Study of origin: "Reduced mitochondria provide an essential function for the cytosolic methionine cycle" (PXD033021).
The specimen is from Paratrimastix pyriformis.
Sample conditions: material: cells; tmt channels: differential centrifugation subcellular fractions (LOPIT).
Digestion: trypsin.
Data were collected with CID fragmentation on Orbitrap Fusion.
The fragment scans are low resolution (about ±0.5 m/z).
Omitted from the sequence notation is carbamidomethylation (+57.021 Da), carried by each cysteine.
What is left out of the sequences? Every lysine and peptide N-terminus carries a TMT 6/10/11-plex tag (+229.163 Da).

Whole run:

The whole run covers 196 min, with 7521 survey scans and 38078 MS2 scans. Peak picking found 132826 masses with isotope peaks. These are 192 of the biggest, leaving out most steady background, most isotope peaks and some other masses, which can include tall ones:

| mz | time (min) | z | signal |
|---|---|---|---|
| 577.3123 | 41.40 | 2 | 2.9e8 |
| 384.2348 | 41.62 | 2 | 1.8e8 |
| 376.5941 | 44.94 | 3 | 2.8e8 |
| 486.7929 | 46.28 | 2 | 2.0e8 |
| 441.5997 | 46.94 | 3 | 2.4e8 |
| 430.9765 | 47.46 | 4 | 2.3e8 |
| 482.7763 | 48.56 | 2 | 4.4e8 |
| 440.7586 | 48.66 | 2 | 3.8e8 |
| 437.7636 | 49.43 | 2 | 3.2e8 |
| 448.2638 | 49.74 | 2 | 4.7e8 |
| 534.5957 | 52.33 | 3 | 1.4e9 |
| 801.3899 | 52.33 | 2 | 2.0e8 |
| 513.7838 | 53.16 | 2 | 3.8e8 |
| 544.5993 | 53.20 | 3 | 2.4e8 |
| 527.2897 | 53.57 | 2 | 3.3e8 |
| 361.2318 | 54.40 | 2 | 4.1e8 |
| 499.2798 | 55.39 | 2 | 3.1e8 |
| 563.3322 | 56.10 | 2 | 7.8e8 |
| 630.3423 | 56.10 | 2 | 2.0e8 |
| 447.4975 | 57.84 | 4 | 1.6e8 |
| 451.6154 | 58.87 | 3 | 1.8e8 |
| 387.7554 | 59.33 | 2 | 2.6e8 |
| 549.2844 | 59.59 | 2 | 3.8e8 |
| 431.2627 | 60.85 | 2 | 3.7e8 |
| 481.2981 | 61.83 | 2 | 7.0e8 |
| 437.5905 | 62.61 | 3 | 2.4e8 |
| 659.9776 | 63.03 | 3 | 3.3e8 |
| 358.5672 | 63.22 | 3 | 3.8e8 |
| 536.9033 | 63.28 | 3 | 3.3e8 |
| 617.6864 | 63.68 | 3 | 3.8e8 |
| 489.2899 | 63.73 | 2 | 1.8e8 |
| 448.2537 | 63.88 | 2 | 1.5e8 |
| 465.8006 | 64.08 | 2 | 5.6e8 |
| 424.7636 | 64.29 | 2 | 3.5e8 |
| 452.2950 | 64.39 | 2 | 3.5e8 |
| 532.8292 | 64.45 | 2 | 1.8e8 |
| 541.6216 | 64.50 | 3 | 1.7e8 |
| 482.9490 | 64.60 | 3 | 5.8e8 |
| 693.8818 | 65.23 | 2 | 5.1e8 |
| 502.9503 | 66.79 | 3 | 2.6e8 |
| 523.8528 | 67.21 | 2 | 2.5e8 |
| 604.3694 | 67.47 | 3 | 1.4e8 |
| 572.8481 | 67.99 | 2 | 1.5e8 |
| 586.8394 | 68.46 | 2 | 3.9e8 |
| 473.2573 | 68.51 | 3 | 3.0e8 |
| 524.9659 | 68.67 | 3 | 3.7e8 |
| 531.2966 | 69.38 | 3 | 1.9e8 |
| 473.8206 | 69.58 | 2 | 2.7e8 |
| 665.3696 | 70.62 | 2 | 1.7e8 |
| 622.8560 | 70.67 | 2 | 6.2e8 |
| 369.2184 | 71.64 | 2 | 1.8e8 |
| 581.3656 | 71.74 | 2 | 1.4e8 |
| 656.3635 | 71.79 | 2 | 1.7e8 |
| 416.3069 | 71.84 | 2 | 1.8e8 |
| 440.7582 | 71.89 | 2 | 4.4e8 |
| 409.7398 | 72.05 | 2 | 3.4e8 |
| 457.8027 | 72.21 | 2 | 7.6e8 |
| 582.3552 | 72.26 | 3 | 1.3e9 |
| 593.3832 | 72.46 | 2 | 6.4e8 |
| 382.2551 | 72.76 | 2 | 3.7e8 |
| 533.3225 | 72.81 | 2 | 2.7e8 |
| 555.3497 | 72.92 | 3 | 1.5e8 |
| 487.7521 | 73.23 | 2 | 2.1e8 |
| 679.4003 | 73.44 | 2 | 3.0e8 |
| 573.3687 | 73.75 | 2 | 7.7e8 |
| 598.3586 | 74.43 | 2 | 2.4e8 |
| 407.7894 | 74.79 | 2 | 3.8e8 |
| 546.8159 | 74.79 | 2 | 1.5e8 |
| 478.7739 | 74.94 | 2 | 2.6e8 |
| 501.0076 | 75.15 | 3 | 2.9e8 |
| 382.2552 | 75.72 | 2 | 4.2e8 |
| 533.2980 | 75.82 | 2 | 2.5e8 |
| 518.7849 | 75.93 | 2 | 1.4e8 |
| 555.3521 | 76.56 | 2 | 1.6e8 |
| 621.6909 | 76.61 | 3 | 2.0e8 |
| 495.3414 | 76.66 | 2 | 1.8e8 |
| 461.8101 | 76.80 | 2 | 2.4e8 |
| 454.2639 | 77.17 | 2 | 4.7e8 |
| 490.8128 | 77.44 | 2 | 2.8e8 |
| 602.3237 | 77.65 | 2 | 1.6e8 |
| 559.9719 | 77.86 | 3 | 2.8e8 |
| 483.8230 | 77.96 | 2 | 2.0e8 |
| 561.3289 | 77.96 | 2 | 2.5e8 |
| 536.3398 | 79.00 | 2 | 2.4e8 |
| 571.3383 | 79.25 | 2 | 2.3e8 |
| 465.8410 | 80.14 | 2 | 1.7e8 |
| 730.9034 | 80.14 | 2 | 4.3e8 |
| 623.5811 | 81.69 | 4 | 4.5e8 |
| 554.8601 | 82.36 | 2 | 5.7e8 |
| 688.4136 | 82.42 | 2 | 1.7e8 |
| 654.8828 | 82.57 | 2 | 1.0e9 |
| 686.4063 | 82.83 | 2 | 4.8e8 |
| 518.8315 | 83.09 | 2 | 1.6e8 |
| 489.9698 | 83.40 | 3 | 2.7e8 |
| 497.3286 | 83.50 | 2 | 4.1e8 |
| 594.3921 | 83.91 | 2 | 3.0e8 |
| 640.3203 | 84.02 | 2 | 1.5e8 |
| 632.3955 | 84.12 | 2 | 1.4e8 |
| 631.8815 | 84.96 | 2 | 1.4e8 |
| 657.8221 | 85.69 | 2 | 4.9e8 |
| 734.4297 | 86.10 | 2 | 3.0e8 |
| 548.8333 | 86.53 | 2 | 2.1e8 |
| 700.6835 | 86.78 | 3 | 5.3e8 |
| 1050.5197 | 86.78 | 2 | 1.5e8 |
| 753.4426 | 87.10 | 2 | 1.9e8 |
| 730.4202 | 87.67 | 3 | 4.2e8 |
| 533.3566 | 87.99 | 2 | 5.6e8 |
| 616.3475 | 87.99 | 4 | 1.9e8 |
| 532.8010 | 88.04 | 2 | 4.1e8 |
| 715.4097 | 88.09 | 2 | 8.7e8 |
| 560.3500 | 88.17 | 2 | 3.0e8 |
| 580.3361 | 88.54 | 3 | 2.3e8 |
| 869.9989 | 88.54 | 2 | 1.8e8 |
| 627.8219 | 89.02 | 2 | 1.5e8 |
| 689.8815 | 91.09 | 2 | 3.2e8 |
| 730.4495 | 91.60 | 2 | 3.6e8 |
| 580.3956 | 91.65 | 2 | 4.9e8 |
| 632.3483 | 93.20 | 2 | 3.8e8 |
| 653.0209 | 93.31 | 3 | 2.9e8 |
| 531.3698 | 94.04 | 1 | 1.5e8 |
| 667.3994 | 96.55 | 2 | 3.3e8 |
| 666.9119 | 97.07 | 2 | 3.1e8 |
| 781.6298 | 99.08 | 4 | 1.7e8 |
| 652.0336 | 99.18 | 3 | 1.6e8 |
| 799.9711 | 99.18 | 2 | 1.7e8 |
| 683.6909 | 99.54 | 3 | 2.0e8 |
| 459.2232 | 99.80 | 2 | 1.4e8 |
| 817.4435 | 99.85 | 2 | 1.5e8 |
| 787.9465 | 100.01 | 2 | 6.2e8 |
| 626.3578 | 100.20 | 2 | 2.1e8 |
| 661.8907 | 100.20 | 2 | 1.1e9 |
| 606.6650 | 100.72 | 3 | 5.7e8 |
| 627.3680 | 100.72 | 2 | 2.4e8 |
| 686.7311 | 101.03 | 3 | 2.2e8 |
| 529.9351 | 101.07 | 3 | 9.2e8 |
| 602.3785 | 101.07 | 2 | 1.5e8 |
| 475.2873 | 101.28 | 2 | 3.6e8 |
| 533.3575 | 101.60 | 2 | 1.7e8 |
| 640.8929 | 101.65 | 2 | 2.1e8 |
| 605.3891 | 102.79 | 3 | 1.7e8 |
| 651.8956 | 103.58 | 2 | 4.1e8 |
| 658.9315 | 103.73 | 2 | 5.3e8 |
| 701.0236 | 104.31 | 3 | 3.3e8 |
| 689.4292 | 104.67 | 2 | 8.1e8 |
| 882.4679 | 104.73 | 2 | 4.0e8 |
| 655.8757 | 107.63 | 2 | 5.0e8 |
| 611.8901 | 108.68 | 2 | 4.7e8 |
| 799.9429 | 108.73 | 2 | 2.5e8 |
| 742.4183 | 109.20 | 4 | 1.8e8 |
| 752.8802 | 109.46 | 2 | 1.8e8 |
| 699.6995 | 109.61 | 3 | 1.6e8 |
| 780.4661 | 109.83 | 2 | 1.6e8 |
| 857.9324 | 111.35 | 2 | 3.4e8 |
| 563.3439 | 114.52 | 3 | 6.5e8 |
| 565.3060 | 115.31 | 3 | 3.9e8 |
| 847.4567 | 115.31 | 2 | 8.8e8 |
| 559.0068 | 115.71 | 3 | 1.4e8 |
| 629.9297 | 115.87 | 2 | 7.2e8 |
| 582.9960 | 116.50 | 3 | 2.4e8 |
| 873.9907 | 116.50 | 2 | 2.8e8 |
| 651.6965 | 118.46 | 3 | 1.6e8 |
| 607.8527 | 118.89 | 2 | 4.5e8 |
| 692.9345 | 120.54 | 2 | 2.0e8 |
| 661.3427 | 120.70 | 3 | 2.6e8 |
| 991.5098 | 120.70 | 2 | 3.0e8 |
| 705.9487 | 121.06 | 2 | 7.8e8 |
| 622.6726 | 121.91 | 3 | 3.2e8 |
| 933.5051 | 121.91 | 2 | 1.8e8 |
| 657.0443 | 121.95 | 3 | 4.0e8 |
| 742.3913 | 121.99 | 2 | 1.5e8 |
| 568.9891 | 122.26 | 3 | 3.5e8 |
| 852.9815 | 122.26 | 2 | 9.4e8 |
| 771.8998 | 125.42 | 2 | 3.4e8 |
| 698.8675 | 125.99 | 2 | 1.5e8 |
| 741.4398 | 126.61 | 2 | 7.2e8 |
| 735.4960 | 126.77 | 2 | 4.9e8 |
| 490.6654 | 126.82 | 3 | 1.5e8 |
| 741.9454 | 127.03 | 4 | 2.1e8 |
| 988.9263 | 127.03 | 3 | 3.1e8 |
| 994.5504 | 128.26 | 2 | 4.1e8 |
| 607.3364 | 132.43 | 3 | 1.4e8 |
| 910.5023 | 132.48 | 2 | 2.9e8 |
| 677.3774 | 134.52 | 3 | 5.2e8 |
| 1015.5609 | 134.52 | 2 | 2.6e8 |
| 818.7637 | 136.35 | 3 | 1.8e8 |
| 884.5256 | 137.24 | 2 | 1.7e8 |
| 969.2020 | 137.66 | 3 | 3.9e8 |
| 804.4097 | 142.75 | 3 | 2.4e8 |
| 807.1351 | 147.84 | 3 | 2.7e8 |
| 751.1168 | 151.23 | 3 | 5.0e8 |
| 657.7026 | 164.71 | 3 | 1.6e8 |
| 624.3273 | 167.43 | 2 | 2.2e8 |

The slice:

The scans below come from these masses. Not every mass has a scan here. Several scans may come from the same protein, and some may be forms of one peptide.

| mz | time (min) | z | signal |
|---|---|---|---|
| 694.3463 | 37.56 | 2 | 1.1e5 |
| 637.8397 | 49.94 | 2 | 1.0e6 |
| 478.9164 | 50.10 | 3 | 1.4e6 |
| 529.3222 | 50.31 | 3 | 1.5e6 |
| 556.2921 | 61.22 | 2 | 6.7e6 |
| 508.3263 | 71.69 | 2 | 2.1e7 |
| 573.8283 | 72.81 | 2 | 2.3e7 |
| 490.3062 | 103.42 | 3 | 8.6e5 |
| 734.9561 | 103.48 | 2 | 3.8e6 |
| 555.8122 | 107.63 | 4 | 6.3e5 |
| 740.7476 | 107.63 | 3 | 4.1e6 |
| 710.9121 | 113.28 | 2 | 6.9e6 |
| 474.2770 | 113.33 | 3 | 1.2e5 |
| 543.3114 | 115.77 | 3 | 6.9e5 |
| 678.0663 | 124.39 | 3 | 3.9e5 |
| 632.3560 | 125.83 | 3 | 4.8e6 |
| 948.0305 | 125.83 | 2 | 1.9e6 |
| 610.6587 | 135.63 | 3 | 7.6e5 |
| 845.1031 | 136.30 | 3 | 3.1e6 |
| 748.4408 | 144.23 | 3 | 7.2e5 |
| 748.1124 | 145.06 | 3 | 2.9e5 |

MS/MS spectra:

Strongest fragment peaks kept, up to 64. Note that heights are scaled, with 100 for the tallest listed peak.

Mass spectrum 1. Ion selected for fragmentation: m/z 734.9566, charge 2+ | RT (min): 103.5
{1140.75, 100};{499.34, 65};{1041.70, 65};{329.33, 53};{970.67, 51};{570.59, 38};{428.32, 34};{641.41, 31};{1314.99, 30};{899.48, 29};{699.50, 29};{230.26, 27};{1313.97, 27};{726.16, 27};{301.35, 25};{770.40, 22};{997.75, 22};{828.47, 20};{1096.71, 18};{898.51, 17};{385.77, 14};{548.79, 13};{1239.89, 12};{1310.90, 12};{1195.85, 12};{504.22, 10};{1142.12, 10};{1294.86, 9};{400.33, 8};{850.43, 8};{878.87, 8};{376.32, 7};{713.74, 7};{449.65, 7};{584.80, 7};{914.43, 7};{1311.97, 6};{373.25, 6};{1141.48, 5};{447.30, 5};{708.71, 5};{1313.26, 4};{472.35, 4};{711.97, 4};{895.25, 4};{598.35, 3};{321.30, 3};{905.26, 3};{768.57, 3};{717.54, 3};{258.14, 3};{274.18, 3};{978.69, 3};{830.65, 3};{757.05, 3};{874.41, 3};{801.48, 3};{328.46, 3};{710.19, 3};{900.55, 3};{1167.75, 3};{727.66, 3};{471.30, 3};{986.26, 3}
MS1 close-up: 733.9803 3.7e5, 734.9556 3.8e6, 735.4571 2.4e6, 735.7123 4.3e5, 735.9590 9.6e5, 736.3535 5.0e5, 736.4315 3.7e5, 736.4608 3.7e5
Fragment matches: y2 (274.18) | a1 (301.35) | b1 (329.33) | y3 (373.25) | a2 (400.33) | b2 (428.32) | a3 (471.30) | y4 (472.35) | b3 (499.34) | b4 (570.59) | b5 (641.41) | y6 (699.50) | prec-H2O^2+ (726.16) | b6 (770.40) | y7 (828.47) | b7 (898.51) | y8 (899.48) | y8 13C (900.55) | y9 (970.67) | b8 (997.75) | y10 (1041.70) | b9 (1096.71) | y11 (1140.75) | a10 (1167.75) | b10 (1195.85) | b11 (1294.86)
Sequence: VVAAAEQVVVVR
Chance of being right: 0.99
From: Narbonolide/10-deoxymethynolide synthase PikA1 (PAPYR_8948, A0ABQ8U9J5)

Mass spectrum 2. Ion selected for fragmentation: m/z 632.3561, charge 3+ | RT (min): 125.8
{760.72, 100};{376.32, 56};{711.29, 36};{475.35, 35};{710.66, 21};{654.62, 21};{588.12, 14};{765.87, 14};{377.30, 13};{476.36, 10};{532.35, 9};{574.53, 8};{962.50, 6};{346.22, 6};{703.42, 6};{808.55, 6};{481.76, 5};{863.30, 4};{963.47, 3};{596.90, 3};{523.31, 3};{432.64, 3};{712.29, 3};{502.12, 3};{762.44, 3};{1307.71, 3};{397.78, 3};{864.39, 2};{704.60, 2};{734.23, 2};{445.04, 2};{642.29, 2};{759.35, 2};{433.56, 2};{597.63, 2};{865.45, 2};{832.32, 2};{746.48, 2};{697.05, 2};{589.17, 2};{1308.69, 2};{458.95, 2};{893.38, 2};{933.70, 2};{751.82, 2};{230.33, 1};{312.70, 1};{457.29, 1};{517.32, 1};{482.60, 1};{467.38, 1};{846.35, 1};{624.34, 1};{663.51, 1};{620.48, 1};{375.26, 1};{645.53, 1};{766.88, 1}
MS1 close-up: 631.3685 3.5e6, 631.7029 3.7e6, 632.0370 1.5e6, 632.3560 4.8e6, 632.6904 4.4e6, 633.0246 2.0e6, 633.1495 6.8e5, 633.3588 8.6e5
Fragment matches: y1 (376.32) | y1 13C (377.30) | y2 (475.35) | y2 13C (476.36) | b8^2+ (481.76) | b9-H2O^2+ (523.31) | b9^2+ (532.35) | b10-H2O^2+ (588.12) | b10^2+ (596.90) | b11^2+ (654.62) | y4 (703.42) | y4 13C (704.60) | b12^2+ (711.29) | b13^2+ (760.72) | b7 (863.30) | b7 13C (864.39) | b8 (962.50) | b8 13C (963.47) | b11 (1307.71) | b11 13C (1308.69)
Sequence: AGASFAEVTEDLVK
Chance of being right: 0.99
From: Narbonolide/10-deoxymethynolide synthase PikA1 (PAPYR_8948, A0ABQ8U9J5)

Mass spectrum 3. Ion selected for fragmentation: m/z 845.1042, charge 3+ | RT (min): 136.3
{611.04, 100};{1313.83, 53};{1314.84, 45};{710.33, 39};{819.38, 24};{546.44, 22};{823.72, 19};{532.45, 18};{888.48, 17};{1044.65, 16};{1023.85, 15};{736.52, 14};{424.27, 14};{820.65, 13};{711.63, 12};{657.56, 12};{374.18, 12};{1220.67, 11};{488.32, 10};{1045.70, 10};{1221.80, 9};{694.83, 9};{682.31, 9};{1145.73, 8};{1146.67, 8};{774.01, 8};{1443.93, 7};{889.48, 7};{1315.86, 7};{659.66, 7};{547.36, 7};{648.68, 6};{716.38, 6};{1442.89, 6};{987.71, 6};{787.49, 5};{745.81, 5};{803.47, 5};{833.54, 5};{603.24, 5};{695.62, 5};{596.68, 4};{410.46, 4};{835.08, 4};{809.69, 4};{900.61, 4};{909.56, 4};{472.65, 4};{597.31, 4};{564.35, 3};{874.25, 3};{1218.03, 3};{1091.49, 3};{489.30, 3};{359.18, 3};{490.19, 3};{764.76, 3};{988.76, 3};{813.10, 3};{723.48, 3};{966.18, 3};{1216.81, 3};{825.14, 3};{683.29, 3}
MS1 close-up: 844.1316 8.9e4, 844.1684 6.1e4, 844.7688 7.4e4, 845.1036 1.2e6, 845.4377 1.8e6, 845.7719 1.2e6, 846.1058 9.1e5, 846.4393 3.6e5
Fragment matches: b1 (359.18) | b5^2+ (424.27) | y4 (488.32) | y4 13C (489.30) | b7^2+ (546.44) | b3 (547.36) | y11-H2O^2+ (564.35) | b8^2+ (611.04) | y13^2+ (657.56) | y19^3+ or a4 (682.31) | b10^2+ (694.83) | b4 (710.33) | y6 (716.38) | b11-H2O^2+ (736.52) | b12^2+ (774.01) | y7 (787.49) | a5 (819.38) | b13^2+ (823.72) | y16-H2O^2+ (835.08) | y8 (888.48) | y8 13C (889.48) | b15-H2O^2+ (900.61) | b15^2+ (909.56) | b16^2+ (966.18) | y9 (987.71) | y9 13C (988.76) | b17^2+ (1023.85) | y10 (1044.65) | y10 13C (1045.70) | b7 (1091.49) | y11 (1145.73) | y12 (1216.81) | b8 (1220.67) | b8 13C (1221.80) | y13 (1313.83) | y13 13C (1314.84) | y14 (1442.89)
Sequence: EMGYHPFEPATGVTALDSLLR
Chance of being right: 0.99
From: Narbonolide/10-deoxymethynolide synthase PikA1 (PAPYR_8948, A0ABQ8U9J5)

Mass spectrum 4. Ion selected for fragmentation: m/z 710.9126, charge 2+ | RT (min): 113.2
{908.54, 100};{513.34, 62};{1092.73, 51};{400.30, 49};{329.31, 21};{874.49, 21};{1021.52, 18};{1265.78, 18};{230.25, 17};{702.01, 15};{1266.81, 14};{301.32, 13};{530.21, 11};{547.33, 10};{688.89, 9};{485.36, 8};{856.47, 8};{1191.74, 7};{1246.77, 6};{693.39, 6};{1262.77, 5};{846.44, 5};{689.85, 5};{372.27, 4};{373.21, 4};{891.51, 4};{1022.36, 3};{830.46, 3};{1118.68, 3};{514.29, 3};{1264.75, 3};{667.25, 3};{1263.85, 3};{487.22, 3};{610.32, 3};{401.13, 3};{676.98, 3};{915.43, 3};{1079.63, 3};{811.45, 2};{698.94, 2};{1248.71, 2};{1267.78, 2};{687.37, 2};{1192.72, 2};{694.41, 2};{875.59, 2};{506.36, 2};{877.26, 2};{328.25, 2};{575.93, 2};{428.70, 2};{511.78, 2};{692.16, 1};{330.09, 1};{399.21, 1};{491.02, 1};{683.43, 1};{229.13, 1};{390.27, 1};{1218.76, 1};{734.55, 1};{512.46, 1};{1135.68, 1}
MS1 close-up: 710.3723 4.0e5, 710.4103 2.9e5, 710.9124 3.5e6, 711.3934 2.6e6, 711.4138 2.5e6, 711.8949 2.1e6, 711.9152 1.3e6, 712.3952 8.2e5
Fragment matches: a1 (301.32) | b1 (329.31) | a2 (372.27) | b2 (400.30) | b2 13C (401.13) | a3 (485.36) | b3 (513.34) | b3 13C (514.29) | y4-NH3 (530.21) | y4 (547.33) | b4 (610.32) | prec-H2O^2+ (702.01) | y6 (811.45) | b6-H2O (856.47) | b6 (874.49) | b6 13C (875.59) | y7-NH3 (891.51) | y7 (908.54) | y8 (1021.52) | y8 13C (1022.36) | y9 (1092.73) | b8 (1118.68) | b9 (1246.77)
Sequence: VALPTYPFQR
Chance of being right: 0.99
From: Narbonolide/10-deoxymethynolide synthase PikA1 (PAPYR_8948, A0ABQ8U9J5)

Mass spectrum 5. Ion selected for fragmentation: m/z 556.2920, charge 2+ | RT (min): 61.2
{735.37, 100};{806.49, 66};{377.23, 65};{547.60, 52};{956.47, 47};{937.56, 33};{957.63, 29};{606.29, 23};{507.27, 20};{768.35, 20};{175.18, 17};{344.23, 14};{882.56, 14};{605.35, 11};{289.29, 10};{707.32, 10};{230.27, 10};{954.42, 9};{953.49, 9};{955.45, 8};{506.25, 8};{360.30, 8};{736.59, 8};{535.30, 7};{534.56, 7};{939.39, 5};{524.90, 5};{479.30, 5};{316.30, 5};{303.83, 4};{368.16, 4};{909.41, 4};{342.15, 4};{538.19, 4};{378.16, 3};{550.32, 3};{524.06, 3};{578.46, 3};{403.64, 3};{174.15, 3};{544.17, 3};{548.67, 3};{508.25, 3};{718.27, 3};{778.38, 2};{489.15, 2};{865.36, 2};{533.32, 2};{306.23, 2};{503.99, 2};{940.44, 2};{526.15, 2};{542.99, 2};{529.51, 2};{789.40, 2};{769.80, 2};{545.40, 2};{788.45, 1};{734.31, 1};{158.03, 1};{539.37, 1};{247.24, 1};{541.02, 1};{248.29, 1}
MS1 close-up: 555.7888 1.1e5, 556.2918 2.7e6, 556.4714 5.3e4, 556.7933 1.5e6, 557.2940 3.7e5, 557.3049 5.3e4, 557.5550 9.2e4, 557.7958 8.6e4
Fragment matches: y1 (175.18) | y2 (306.23) | a1 (316.30) | b1 (344.23) | y3 (377.23) | y3 13C (378.16) | a2 (479.30) | y4 (506.25) | b2 (507.27) | b2 13C (508.25) | prec-H2O^2+ (547.60) | a3 (578.46) | y5 (605.35) | b3 (606.29) | a4 (707.32) | b4 (735.37) | y6 (768.35) | b5-H2O (788.45) | b5 (806.49) | b6 (937.56)
Sequence: NYVEAMR
Chance of being right: 0.99
From: Narbonolide/10-deoxymethynolide synthase PikA1 (PAPYR_8948, A0ABQ8U9J5)

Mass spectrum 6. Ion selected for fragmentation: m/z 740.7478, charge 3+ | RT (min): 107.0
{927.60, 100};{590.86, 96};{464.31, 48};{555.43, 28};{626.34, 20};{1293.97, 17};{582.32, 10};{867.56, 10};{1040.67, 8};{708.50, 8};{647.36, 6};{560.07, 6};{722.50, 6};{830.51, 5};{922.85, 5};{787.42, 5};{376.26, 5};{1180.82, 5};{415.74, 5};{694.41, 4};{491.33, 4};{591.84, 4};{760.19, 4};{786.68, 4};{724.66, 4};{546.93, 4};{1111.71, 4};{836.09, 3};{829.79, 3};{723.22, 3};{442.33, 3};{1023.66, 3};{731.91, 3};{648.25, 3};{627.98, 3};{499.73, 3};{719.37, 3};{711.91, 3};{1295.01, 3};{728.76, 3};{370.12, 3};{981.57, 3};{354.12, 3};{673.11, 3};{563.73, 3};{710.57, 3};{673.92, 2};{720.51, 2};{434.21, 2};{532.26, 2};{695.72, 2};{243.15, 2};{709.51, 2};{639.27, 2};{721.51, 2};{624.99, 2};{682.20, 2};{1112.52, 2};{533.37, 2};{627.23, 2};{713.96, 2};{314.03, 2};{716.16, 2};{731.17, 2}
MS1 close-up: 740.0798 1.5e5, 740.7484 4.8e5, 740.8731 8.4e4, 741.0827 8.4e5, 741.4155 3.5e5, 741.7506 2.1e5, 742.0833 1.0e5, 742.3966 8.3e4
Fragment matches: y7^2+ (464.31) | b3 or b8^2+ (555.43) | b9^2+ (590.86) | b4 (626.34) | b4 13C (627.23) | y6 (830.51) | b6 (867.56) | y7 (927.60) | y8 (1040.67) | y9 (1111.71) | y9 13C (1112.52) | b9 (1180.82) | b10 (1293.97) | b10 13C (1295.01)
Sequence: VILALQNQAIPPNCHFR
Chance of being right: 0.99
From: Narbonolide/10-deoxymethynolide synthase PikA1 (PAPYR_8948, A0ABQ8U9J5)

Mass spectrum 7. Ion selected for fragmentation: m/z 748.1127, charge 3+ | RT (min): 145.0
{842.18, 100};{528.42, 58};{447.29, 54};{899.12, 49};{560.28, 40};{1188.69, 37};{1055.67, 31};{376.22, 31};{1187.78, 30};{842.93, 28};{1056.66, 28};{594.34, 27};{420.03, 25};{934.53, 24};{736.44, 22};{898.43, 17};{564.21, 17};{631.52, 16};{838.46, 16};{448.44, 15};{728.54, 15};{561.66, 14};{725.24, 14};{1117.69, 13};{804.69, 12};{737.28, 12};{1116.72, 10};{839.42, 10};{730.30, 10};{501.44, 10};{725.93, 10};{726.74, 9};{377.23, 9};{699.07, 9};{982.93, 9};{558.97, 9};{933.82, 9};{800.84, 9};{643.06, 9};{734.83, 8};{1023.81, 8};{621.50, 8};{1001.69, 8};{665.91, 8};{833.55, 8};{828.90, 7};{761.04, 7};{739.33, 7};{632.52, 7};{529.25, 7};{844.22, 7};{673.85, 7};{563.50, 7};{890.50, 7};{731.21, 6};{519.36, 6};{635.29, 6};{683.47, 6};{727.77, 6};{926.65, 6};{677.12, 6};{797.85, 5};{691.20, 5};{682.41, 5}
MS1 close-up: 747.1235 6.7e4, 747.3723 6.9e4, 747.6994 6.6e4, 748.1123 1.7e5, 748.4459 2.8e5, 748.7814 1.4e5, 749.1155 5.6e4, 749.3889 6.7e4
Fragment matches: y1 (376.22) | y1 13C (377.23) | y2 (447.29) | y2 13C (448.44) | y8^2+ (528.42) | b8^2+ (558.97) | y3 (560.28) | y9^2+ (564.21) | b9^2+ or b4-H2O (594.34) | y10^2+ (621.50) | y4 (631.52) | y4 13C (632.52) | b10^2+ (643.06) | b6 (838.46) | b6 13C (839.42) | b14^2+ (842.18) | b15^2+ (898.43) | b16^2+ (934.53) | b7 (1001.69) | y8 (1055.67) | b8 (1116.72) | b9 (1187.78)
Sequence: LPATLLYDAPNVNALAK
Chance of being right: 0.99
From: Narbonolide/10-deoxymethynolide synthase PikA1 (PAPYR_8948, A0ABQ8U9J5)

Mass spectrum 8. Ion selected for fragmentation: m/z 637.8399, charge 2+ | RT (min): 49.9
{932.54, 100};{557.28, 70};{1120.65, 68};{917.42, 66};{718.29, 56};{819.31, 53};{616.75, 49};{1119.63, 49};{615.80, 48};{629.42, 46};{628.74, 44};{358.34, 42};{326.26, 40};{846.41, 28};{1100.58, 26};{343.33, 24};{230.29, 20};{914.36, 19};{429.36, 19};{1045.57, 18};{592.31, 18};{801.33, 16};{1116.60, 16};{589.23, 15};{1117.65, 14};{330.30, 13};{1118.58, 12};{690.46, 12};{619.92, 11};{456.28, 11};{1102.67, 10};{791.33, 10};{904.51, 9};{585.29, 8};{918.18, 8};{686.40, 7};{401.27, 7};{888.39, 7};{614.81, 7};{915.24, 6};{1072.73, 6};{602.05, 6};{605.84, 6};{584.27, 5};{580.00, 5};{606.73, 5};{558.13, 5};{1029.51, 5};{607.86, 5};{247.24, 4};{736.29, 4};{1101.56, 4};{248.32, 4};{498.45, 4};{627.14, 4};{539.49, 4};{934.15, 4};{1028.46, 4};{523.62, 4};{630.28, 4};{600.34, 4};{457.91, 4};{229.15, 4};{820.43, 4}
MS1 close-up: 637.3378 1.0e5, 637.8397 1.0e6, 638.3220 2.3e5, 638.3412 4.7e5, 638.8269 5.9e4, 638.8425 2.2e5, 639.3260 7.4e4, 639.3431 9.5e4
Fragment matches: y2-NH3 (229.15) | a1 (330.30) | y3 (343.33) | b1 (358.34) | a2 (401.27) | b2 (429.36) | y4 (456.28) | y5 (557.28) | y5 13C (558.13) | b3 (589.23) | prec-H2O^2+ (628.74) | y6 (686.40) | b4 (718.29) | a5 (791.33) | b5-H2O (801.33) | b5 (819.31) | b5 13C (820.43) | y7 (846.41) | a6 (904.51) | b6-H2O (914.36) | b6-H2O 13C (915.24) | y8 (917.42) | b6 (932.54) | b7 (1029.51) | b8 (1100.58) | b8 13C (1101.56)
Sequence: QACETLPAR
Chance of being right: 0.99
From: Narbonolide/10-deoxymethynolide synthase PikA1 (PAPYR_8948, A0ABQ8U9J5)

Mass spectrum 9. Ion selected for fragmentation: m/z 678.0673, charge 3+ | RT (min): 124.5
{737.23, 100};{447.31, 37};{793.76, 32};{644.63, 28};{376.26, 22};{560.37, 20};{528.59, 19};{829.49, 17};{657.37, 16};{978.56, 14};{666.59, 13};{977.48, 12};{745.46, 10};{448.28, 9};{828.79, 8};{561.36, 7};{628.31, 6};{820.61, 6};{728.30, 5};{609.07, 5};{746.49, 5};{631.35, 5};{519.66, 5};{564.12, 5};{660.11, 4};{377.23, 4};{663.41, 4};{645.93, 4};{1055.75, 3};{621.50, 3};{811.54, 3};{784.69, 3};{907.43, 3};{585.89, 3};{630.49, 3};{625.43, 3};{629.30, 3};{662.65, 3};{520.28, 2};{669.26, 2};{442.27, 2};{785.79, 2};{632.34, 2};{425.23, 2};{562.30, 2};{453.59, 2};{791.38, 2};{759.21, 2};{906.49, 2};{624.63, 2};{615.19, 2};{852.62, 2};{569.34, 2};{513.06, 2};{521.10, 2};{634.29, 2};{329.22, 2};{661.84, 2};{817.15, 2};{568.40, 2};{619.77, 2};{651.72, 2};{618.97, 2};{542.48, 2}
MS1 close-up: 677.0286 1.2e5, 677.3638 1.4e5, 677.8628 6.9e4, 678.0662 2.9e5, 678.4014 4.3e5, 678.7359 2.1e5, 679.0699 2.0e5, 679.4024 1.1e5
Against scan 7, the neutral mass is about 210.14 Da lighter. Shared peaks include scan 7's y1, y2, y3, y4, y8, y8^2+ and y10^2+. Moved by the same mass, divided by the ion's charge: scan 7's b6 to 628.31 (b4 here), b7 to 791.38 (b5 here), b8 to 906.49 (b6 here), b9 to 977.48 (b7 here), b14^2+ to 737.23 (b12^2+ here).
Fragment matches: y1 (376.26) | y1 13C (377.23) | y2 (447.31) | y2 13C (448.28) | y8^2+ (528.59) | y3 (560.37) | y3 13C (561.36) | y10^2+ (621.50) | b4 (628.31) | b4 13C (629.30) | y4 (631.35) | y4 13C (632.34) | b10^2+ (644.63) | b12^2+ (737.23) | y5 (745.46) | y5 13C (746.49) | b5 (791.38) | b13^2+ (793.76) | b6 (906.49) | b7 (977.48) | y8 (1055.75)
Sequence: ATLLYDAPNVNALAK
Chance of being right: 0.99
From: Narbonolide/10-deoxymethynolide synthase PikA1 (PAPYR_8948, A0ABQ8U9J5)

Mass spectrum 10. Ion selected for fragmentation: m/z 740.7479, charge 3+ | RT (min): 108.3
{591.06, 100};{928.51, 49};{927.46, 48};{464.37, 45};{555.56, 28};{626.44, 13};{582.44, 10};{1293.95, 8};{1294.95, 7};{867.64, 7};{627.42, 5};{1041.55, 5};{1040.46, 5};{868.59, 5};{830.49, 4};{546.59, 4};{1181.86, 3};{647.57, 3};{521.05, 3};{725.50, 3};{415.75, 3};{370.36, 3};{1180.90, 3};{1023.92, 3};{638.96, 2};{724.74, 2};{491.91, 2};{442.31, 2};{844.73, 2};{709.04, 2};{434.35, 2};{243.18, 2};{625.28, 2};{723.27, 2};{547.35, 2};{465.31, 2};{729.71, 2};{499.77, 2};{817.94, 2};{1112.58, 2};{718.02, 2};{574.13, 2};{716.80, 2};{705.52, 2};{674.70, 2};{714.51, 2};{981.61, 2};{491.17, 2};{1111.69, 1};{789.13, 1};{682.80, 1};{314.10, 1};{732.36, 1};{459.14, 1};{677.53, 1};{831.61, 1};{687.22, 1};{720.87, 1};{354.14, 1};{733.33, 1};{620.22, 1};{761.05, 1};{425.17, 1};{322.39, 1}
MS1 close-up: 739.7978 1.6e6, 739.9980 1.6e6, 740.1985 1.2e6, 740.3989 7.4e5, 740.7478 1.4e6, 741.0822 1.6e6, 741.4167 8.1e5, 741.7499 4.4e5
Same precursor as scan 6. Recurring here: scan 6's b6, b9, b9^2+, b10, y6, y7, y7^2+ and y8.
Fragment matches: y6^2+ (415.75) | y7^2+ (464.37) | y8^2+ (521.05) | b8-H2O^2+ (546.59) | b3 or b8^2+ (555.56) | b9^2+ (591.06) | b4 (626.44) | b4 13C (627.42) | b10^2+ (647.57) | y6 (830.49) | y6 13C (831.61) | b6 (867.64) | b6 13C (868.59) | y7 (927.46) | b16^2+ (1023.92) | y8 (1040.46) | b9 (1180.90) | b10 (1293.95) | b10 13C (1294.95)
Sequence: VILALQNQAIPPNCHFR
Chance of being right: 0.99
From: Narbonolide/10-deoxymethynolide synthase PikA1 (PAPYR_8948, A0ABQ8U9J5)

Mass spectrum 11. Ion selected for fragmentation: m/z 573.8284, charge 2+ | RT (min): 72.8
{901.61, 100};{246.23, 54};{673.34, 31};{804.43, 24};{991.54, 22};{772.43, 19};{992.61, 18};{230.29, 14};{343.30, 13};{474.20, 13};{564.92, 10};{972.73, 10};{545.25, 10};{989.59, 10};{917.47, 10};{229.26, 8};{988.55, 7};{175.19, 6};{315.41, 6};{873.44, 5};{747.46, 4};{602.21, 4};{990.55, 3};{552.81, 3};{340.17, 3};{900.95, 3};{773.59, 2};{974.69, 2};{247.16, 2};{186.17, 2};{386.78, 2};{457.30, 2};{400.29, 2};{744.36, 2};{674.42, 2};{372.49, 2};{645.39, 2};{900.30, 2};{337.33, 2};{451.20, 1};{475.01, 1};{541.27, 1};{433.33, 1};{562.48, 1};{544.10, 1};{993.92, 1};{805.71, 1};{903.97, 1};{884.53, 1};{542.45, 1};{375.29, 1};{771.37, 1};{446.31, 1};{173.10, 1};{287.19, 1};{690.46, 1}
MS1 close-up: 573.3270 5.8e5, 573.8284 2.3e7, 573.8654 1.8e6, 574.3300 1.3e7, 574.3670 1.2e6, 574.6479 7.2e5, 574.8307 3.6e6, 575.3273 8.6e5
Fragment matches: y1 (175.19) | y2 (246.23) | a1 (315.41) | b1 (343.30) | y4 or b2 (474.20) | b3 (545.25) | prec-H2O^2+ (564.92) | y5 (602.21) | y6 (673.34) | y6 13C (674.42) | b5 (772.43) | b5 13C (773.59) | y7 (804.43) | a6 (873.44) | b6 (901.61) | b7 (972.73)
Sequence: LMAQVEAR
Chance of being right: 0.99
From: Narbonolide/10-deoxymethynolide synthase PikA1 (PAPYR_8948, A0ABQ8U9J5)

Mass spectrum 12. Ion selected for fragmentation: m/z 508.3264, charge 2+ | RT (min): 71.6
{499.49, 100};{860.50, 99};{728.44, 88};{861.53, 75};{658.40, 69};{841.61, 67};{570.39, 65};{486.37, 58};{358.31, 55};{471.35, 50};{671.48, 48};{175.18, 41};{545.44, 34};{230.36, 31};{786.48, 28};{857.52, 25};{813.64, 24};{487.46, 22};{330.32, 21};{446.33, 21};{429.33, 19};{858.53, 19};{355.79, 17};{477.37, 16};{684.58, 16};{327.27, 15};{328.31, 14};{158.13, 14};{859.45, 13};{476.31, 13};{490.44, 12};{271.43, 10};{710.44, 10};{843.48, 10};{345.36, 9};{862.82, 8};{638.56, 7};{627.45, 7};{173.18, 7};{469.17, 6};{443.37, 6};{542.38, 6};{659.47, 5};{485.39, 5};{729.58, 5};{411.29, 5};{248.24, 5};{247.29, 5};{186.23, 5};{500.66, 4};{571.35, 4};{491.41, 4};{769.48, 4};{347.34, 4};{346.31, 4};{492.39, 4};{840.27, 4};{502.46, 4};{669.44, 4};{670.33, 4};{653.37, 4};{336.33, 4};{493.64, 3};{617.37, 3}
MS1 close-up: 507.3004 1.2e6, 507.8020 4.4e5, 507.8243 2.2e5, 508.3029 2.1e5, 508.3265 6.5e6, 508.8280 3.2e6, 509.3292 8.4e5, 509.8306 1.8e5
Fragment matches: y1-NH3 (158.13) | y1 (175.18) | y3-H2O (327.27) | a1 (330.32) | y3 (345.36) | b1 (358.31) | y4-NH3 (429.33) | a2 (443.37) | y4 (446.33) | b2 (471.35) | prec-H2O^2+ (499.49) | a3 (542.38) | y5 (545.44) | b3 (570.39) | b3 13C (571.35) | y6 (658.40) | y6 13C (659.47) | b4 (671.48) | b5-H2O (710.44) | b5 (728.44) | b5 13C (729.58) | b6 (841.61)
Sequence: QLVTGLR
Chance of being right: 0.99
From: Narbonolide/10-deoxymethynolide synthase PikA1 (PAPYR_8948, A0ABQ8U9J5)

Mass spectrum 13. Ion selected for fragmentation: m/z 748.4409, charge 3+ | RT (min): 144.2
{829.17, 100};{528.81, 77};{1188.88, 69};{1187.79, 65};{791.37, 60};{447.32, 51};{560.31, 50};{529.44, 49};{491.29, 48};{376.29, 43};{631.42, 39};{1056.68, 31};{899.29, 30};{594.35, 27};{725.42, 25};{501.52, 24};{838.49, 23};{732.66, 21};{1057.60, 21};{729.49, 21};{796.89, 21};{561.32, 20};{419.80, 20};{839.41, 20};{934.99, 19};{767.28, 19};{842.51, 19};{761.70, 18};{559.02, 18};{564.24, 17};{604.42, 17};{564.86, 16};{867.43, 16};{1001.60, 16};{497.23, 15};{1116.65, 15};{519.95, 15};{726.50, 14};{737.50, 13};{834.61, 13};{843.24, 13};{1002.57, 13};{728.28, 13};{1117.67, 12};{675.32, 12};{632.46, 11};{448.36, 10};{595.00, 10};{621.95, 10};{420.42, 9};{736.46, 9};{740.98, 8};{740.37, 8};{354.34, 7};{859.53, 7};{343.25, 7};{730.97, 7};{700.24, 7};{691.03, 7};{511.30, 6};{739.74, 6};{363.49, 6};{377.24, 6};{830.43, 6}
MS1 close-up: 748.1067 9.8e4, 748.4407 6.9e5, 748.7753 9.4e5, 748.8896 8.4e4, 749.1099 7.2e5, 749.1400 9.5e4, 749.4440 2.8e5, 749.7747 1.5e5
Compared with scan 7, this peptide measures about 0.98 Da heavier. Recurring here: that scan's b16^2+, y1, y2, y3, y4, y8^2+, y9^2+ and y10^2+.
Fragment matches: b1 (343.25) | b5^2+ (363.49) | y1 (376.29) | y1 13C (377.24) | y2 (447.32) | y2 13C (448.36) | b3 (511.30) | y8^2+ (528.81) | b8^2+ (559.02) | y3 (560.31) | y3 13C (561.32) | y9^2+ (564.24) | b9^2+ or b4-H2O (594.35) | y10^2+ (621.95) | y4 (631.42) | y4 13C (632.46) | b11-H2O^2+ (691.03) | b11^2+ (700.24) | b5 (725.42) | b5 13C (726.50) | y5-NH3 (729.49) | b12-H2O^2+ (740.37) | b6 (838.49) | b14^2+ (842.51) | y14^2+ (867.43) | b15^2+ (899.29) | b16^2+ (934.99) | b7 (1001.60) | y8 (1056.68) | y8 13C (1057.60) | b8 (1116.65) | b8 13C (1117.67) | b9 (1187.79)
Sequence: LPATLLYDAPNVN[+0.9840]ALAK
Chance of being right: 0.55
Alternatives: LPATLLYDAPN[+0.9840]VNALAK (0.40)
The peaks do not settle the modification site.
From: Narbonolide/10-deoxymethynolide synthase PikA1 (PAPYR_8948, A0ABQ8U9J5)

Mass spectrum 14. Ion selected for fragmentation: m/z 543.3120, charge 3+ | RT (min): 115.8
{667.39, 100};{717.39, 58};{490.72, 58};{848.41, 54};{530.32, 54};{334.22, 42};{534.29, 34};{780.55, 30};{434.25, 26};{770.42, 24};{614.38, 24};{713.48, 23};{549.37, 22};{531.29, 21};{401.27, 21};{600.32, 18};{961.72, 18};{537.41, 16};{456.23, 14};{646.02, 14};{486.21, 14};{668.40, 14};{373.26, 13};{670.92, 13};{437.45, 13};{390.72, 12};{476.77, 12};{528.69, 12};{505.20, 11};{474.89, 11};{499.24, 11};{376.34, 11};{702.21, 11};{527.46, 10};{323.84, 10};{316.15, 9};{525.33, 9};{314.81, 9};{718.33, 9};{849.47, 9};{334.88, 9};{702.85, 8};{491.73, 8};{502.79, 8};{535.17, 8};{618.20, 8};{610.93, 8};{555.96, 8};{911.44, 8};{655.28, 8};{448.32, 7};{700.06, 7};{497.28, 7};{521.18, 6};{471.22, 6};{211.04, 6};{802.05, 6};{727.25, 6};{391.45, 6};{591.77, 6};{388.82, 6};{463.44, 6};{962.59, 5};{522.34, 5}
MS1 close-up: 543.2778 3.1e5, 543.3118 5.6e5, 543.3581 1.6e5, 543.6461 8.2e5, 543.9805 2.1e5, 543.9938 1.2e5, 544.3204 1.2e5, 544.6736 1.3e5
Fragment matches: y5^2+ (334.22) | y6^2+ (390.72) | y3 (401.27) | b2 (448.32) | y7^2+ (456.23) | y4 (530.32) | prec-H2O^3+ (537.41) | b3 (549.37) | b9^2+ (614.38) | y5 (667.39) | y5 13C (668.40) | b10^2+ (670.92) | b5 (717.39) | b5 13C (718.33) | y6 (780.55) | b6 (848.41) | b6 13C (849.47) | y7 (911.44)
Sequence: AFTPAMIHEILR
Chance of being right: 0.99
From: Narbonolide/10-deoxymethynolide synthase PikA1 (PAPYR_8948, A0ABQ8U9J5)

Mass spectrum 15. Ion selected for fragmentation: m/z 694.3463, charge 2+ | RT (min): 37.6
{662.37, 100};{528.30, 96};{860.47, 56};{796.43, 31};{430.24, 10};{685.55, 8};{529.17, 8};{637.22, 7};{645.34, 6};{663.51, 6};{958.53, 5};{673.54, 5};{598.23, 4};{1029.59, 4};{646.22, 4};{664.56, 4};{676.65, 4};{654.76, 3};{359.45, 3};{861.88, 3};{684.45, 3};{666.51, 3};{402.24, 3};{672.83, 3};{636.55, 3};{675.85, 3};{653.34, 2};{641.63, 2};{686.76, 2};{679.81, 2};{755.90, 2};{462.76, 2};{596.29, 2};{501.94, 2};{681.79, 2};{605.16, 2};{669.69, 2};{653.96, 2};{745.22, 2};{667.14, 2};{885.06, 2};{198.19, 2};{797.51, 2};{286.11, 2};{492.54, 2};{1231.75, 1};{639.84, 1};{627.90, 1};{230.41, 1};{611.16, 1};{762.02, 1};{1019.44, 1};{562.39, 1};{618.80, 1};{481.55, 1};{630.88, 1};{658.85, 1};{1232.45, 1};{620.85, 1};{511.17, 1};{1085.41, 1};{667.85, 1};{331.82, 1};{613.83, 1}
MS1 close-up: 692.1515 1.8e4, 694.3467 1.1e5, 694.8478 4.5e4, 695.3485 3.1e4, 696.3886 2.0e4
Fragment matches: b1 (359.45) | a2 (402.24) | b2 (430.24) | y4 (528.30) | y4 13C (529.17) | b4 (598.23) | prec-H2O^2+ (685.55) | b6 (860.47) | y8 (958.53) | y9 (1029.59)
Sequence: EAPAM[+15.9949]DPQQR
Chance of being right: 0.99
From: Narbonolide/10-deoxymethynolide synthase PikA1 (PAPYR_8948, A0ABQ8U9J5)

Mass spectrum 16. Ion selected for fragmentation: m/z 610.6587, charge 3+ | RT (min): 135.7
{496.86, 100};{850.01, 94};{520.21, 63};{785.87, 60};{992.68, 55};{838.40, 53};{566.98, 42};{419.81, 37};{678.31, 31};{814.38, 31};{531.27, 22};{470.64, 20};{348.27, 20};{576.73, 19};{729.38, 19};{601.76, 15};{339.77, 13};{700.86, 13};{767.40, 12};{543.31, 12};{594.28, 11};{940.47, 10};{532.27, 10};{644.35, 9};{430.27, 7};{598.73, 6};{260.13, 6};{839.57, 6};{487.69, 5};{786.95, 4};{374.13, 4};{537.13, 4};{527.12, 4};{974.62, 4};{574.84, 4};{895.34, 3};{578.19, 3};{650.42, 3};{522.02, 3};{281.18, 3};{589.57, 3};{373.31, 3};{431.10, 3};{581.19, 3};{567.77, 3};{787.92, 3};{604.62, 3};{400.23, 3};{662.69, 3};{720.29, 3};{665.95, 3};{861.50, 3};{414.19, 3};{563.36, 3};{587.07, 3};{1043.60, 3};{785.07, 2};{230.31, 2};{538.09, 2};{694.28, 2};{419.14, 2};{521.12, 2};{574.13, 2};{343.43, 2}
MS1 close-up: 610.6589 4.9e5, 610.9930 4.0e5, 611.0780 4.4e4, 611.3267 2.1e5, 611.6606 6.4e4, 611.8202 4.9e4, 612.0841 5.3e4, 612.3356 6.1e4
Fragment matches: y3 (260.13) | b4^2+ (339.77) | y4 (373.31) | b2 (400.23) | y9^2+ (419.81) | y5 (430.27) | y11^2+ (496.86) | b3 (531.27) | y6 (543.31) | b9-H2O^2+ (566.98) | y12^2+ (576.73) | b10^2+ (644.35) | b4 (678.31) | b11^2+ (700.86) | b12^2+ (729.38) | y8 (767.40) | b13^2+ (785.87) | b14^2+ (814.38) | y9 or b5 (838.40) | b15^2+ (850.01)
Sequence: VAMFCPGASHIGLGAL
Chance of being right: 0.99
From: Narbonolide/10-deoxymethynolide synthase PikA1 (PAPYR_8948, A0ABQ8U9J5)

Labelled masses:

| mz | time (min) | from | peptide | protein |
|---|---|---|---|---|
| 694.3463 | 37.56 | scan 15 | EAPAM[+15.9949]DPQQR | Narbonolide/10-deoxymethynolide synthase PikA1 (A0ABQ8U9J5) |
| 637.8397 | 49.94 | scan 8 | QACETLPAR | Narbonolide/10-deoxymethynolide synthase PikA1 (A0ABQ8U9J5) |
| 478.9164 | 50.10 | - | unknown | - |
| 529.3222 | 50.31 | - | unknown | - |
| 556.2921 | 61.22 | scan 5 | NYVEAMR | Narbonolide/10-deoxymethynolide synthase PikA1 (A0ABQ8U9J5) |
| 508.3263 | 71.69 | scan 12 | QLVTGLR | Narbonolide/10-deoxymethynolide synthase PikA1 (A0ABQ8U9J5) |
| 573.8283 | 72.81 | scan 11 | LMAQVEAR | Narbonolide/10-deoxymethynolide synthase PikA1 (A0ABQ8U9J5) |
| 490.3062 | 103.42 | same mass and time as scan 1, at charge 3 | VVAAAEQVVVVR | Narbonolide/10-deoxymethynolide synthase PikA1 (A0ABQ8U9J5) |
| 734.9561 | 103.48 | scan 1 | VVAAAEQVVVVR | Narbonolide/10-deoxymethynolide synthase PikA1 (A0ABQ8U9J5) |
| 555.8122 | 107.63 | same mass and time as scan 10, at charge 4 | VILALQNQAIPPNCHFR | Narbonolide/10-deoxymethynolide synthase PikA1 (A0ABQ8U9J5) |
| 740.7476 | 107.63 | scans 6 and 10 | VILALQNQAIPPNCHFR | Narbonolide/10-deoxymethynolide synthase PikA1 (A0ABQ8U9J5) |
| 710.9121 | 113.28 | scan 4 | VALPTYPFQR | Narbonolide/10-deoxymethynolide synthase PikA1 (A0ABQ8U9J5) |
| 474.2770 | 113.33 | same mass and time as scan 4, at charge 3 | VALPTYPFQR | Narbonolide/10-deoxymethynolide synthase PikA1 (A0ABQ8U9J5) |
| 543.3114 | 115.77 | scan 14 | AFTPAMIHEILR | Narbonolide/10-deoxymethynolide synthase PikA1 (A0ABQ8U9J5) |
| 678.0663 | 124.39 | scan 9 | ATLLYDAPNVNALAK | Narbonolide/10-deoxymethynolide synthase PikA1 (A0ABQ8U9J5) |
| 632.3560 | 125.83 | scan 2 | AGASFAEVTEDLVK | Narbonolide/10-deoxymethynolide synthase PikA1 (A0ABQ8U9J5) |
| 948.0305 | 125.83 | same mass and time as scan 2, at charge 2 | AGASFAEVTEDLVK | Narbonolide/10-deoxymethynolide synthase PikA1 (A0ABQ8U9J5) |
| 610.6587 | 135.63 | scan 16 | VAMFCPGASHIGLGAL | Narbonolide/10-deoxymethynolide synthase PikA1 (A0ABQ8U9J5) |
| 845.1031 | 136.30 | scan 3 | EMGYHPFEPATGVTALDSLLR | Narbonolide/10-deoxymethynolide synthase PikA1 (A0ABQ8U9J5) |
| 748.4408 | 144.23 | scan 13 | LPATLLYDAPNVN[+0.9840]ALAK (site uncertain) | Narbonolide/10-deoxymethynolide synthase PikA1 (A0ABQ8U9J5) |
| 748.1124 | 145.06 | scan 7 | LPATLLYDAPNVNALAK | Narbonolide/10-deoxymethynolide synthase PikA1 (A0ABQ8U9J5) |

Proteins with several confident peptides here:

- Scans 1, 2, 3, 4, 5, 6, 7, 8, 9, 10, 11, 12, 13, 14, 15 and 16: 14 peptides of Narbonolide/10-deoxymethynolide synthase PikA1 (PAPYR_8948, A0ABQ8U9J5). These scans cover residues 4939-4959, 5108-5124, 5286-5295, 5561-5577, 5748-5763, 5873-5880, 6090-6099, 6122-6133, 6187-6198, 6228-6241, 6362-6377 and 6432-6438 of its 17079 residues.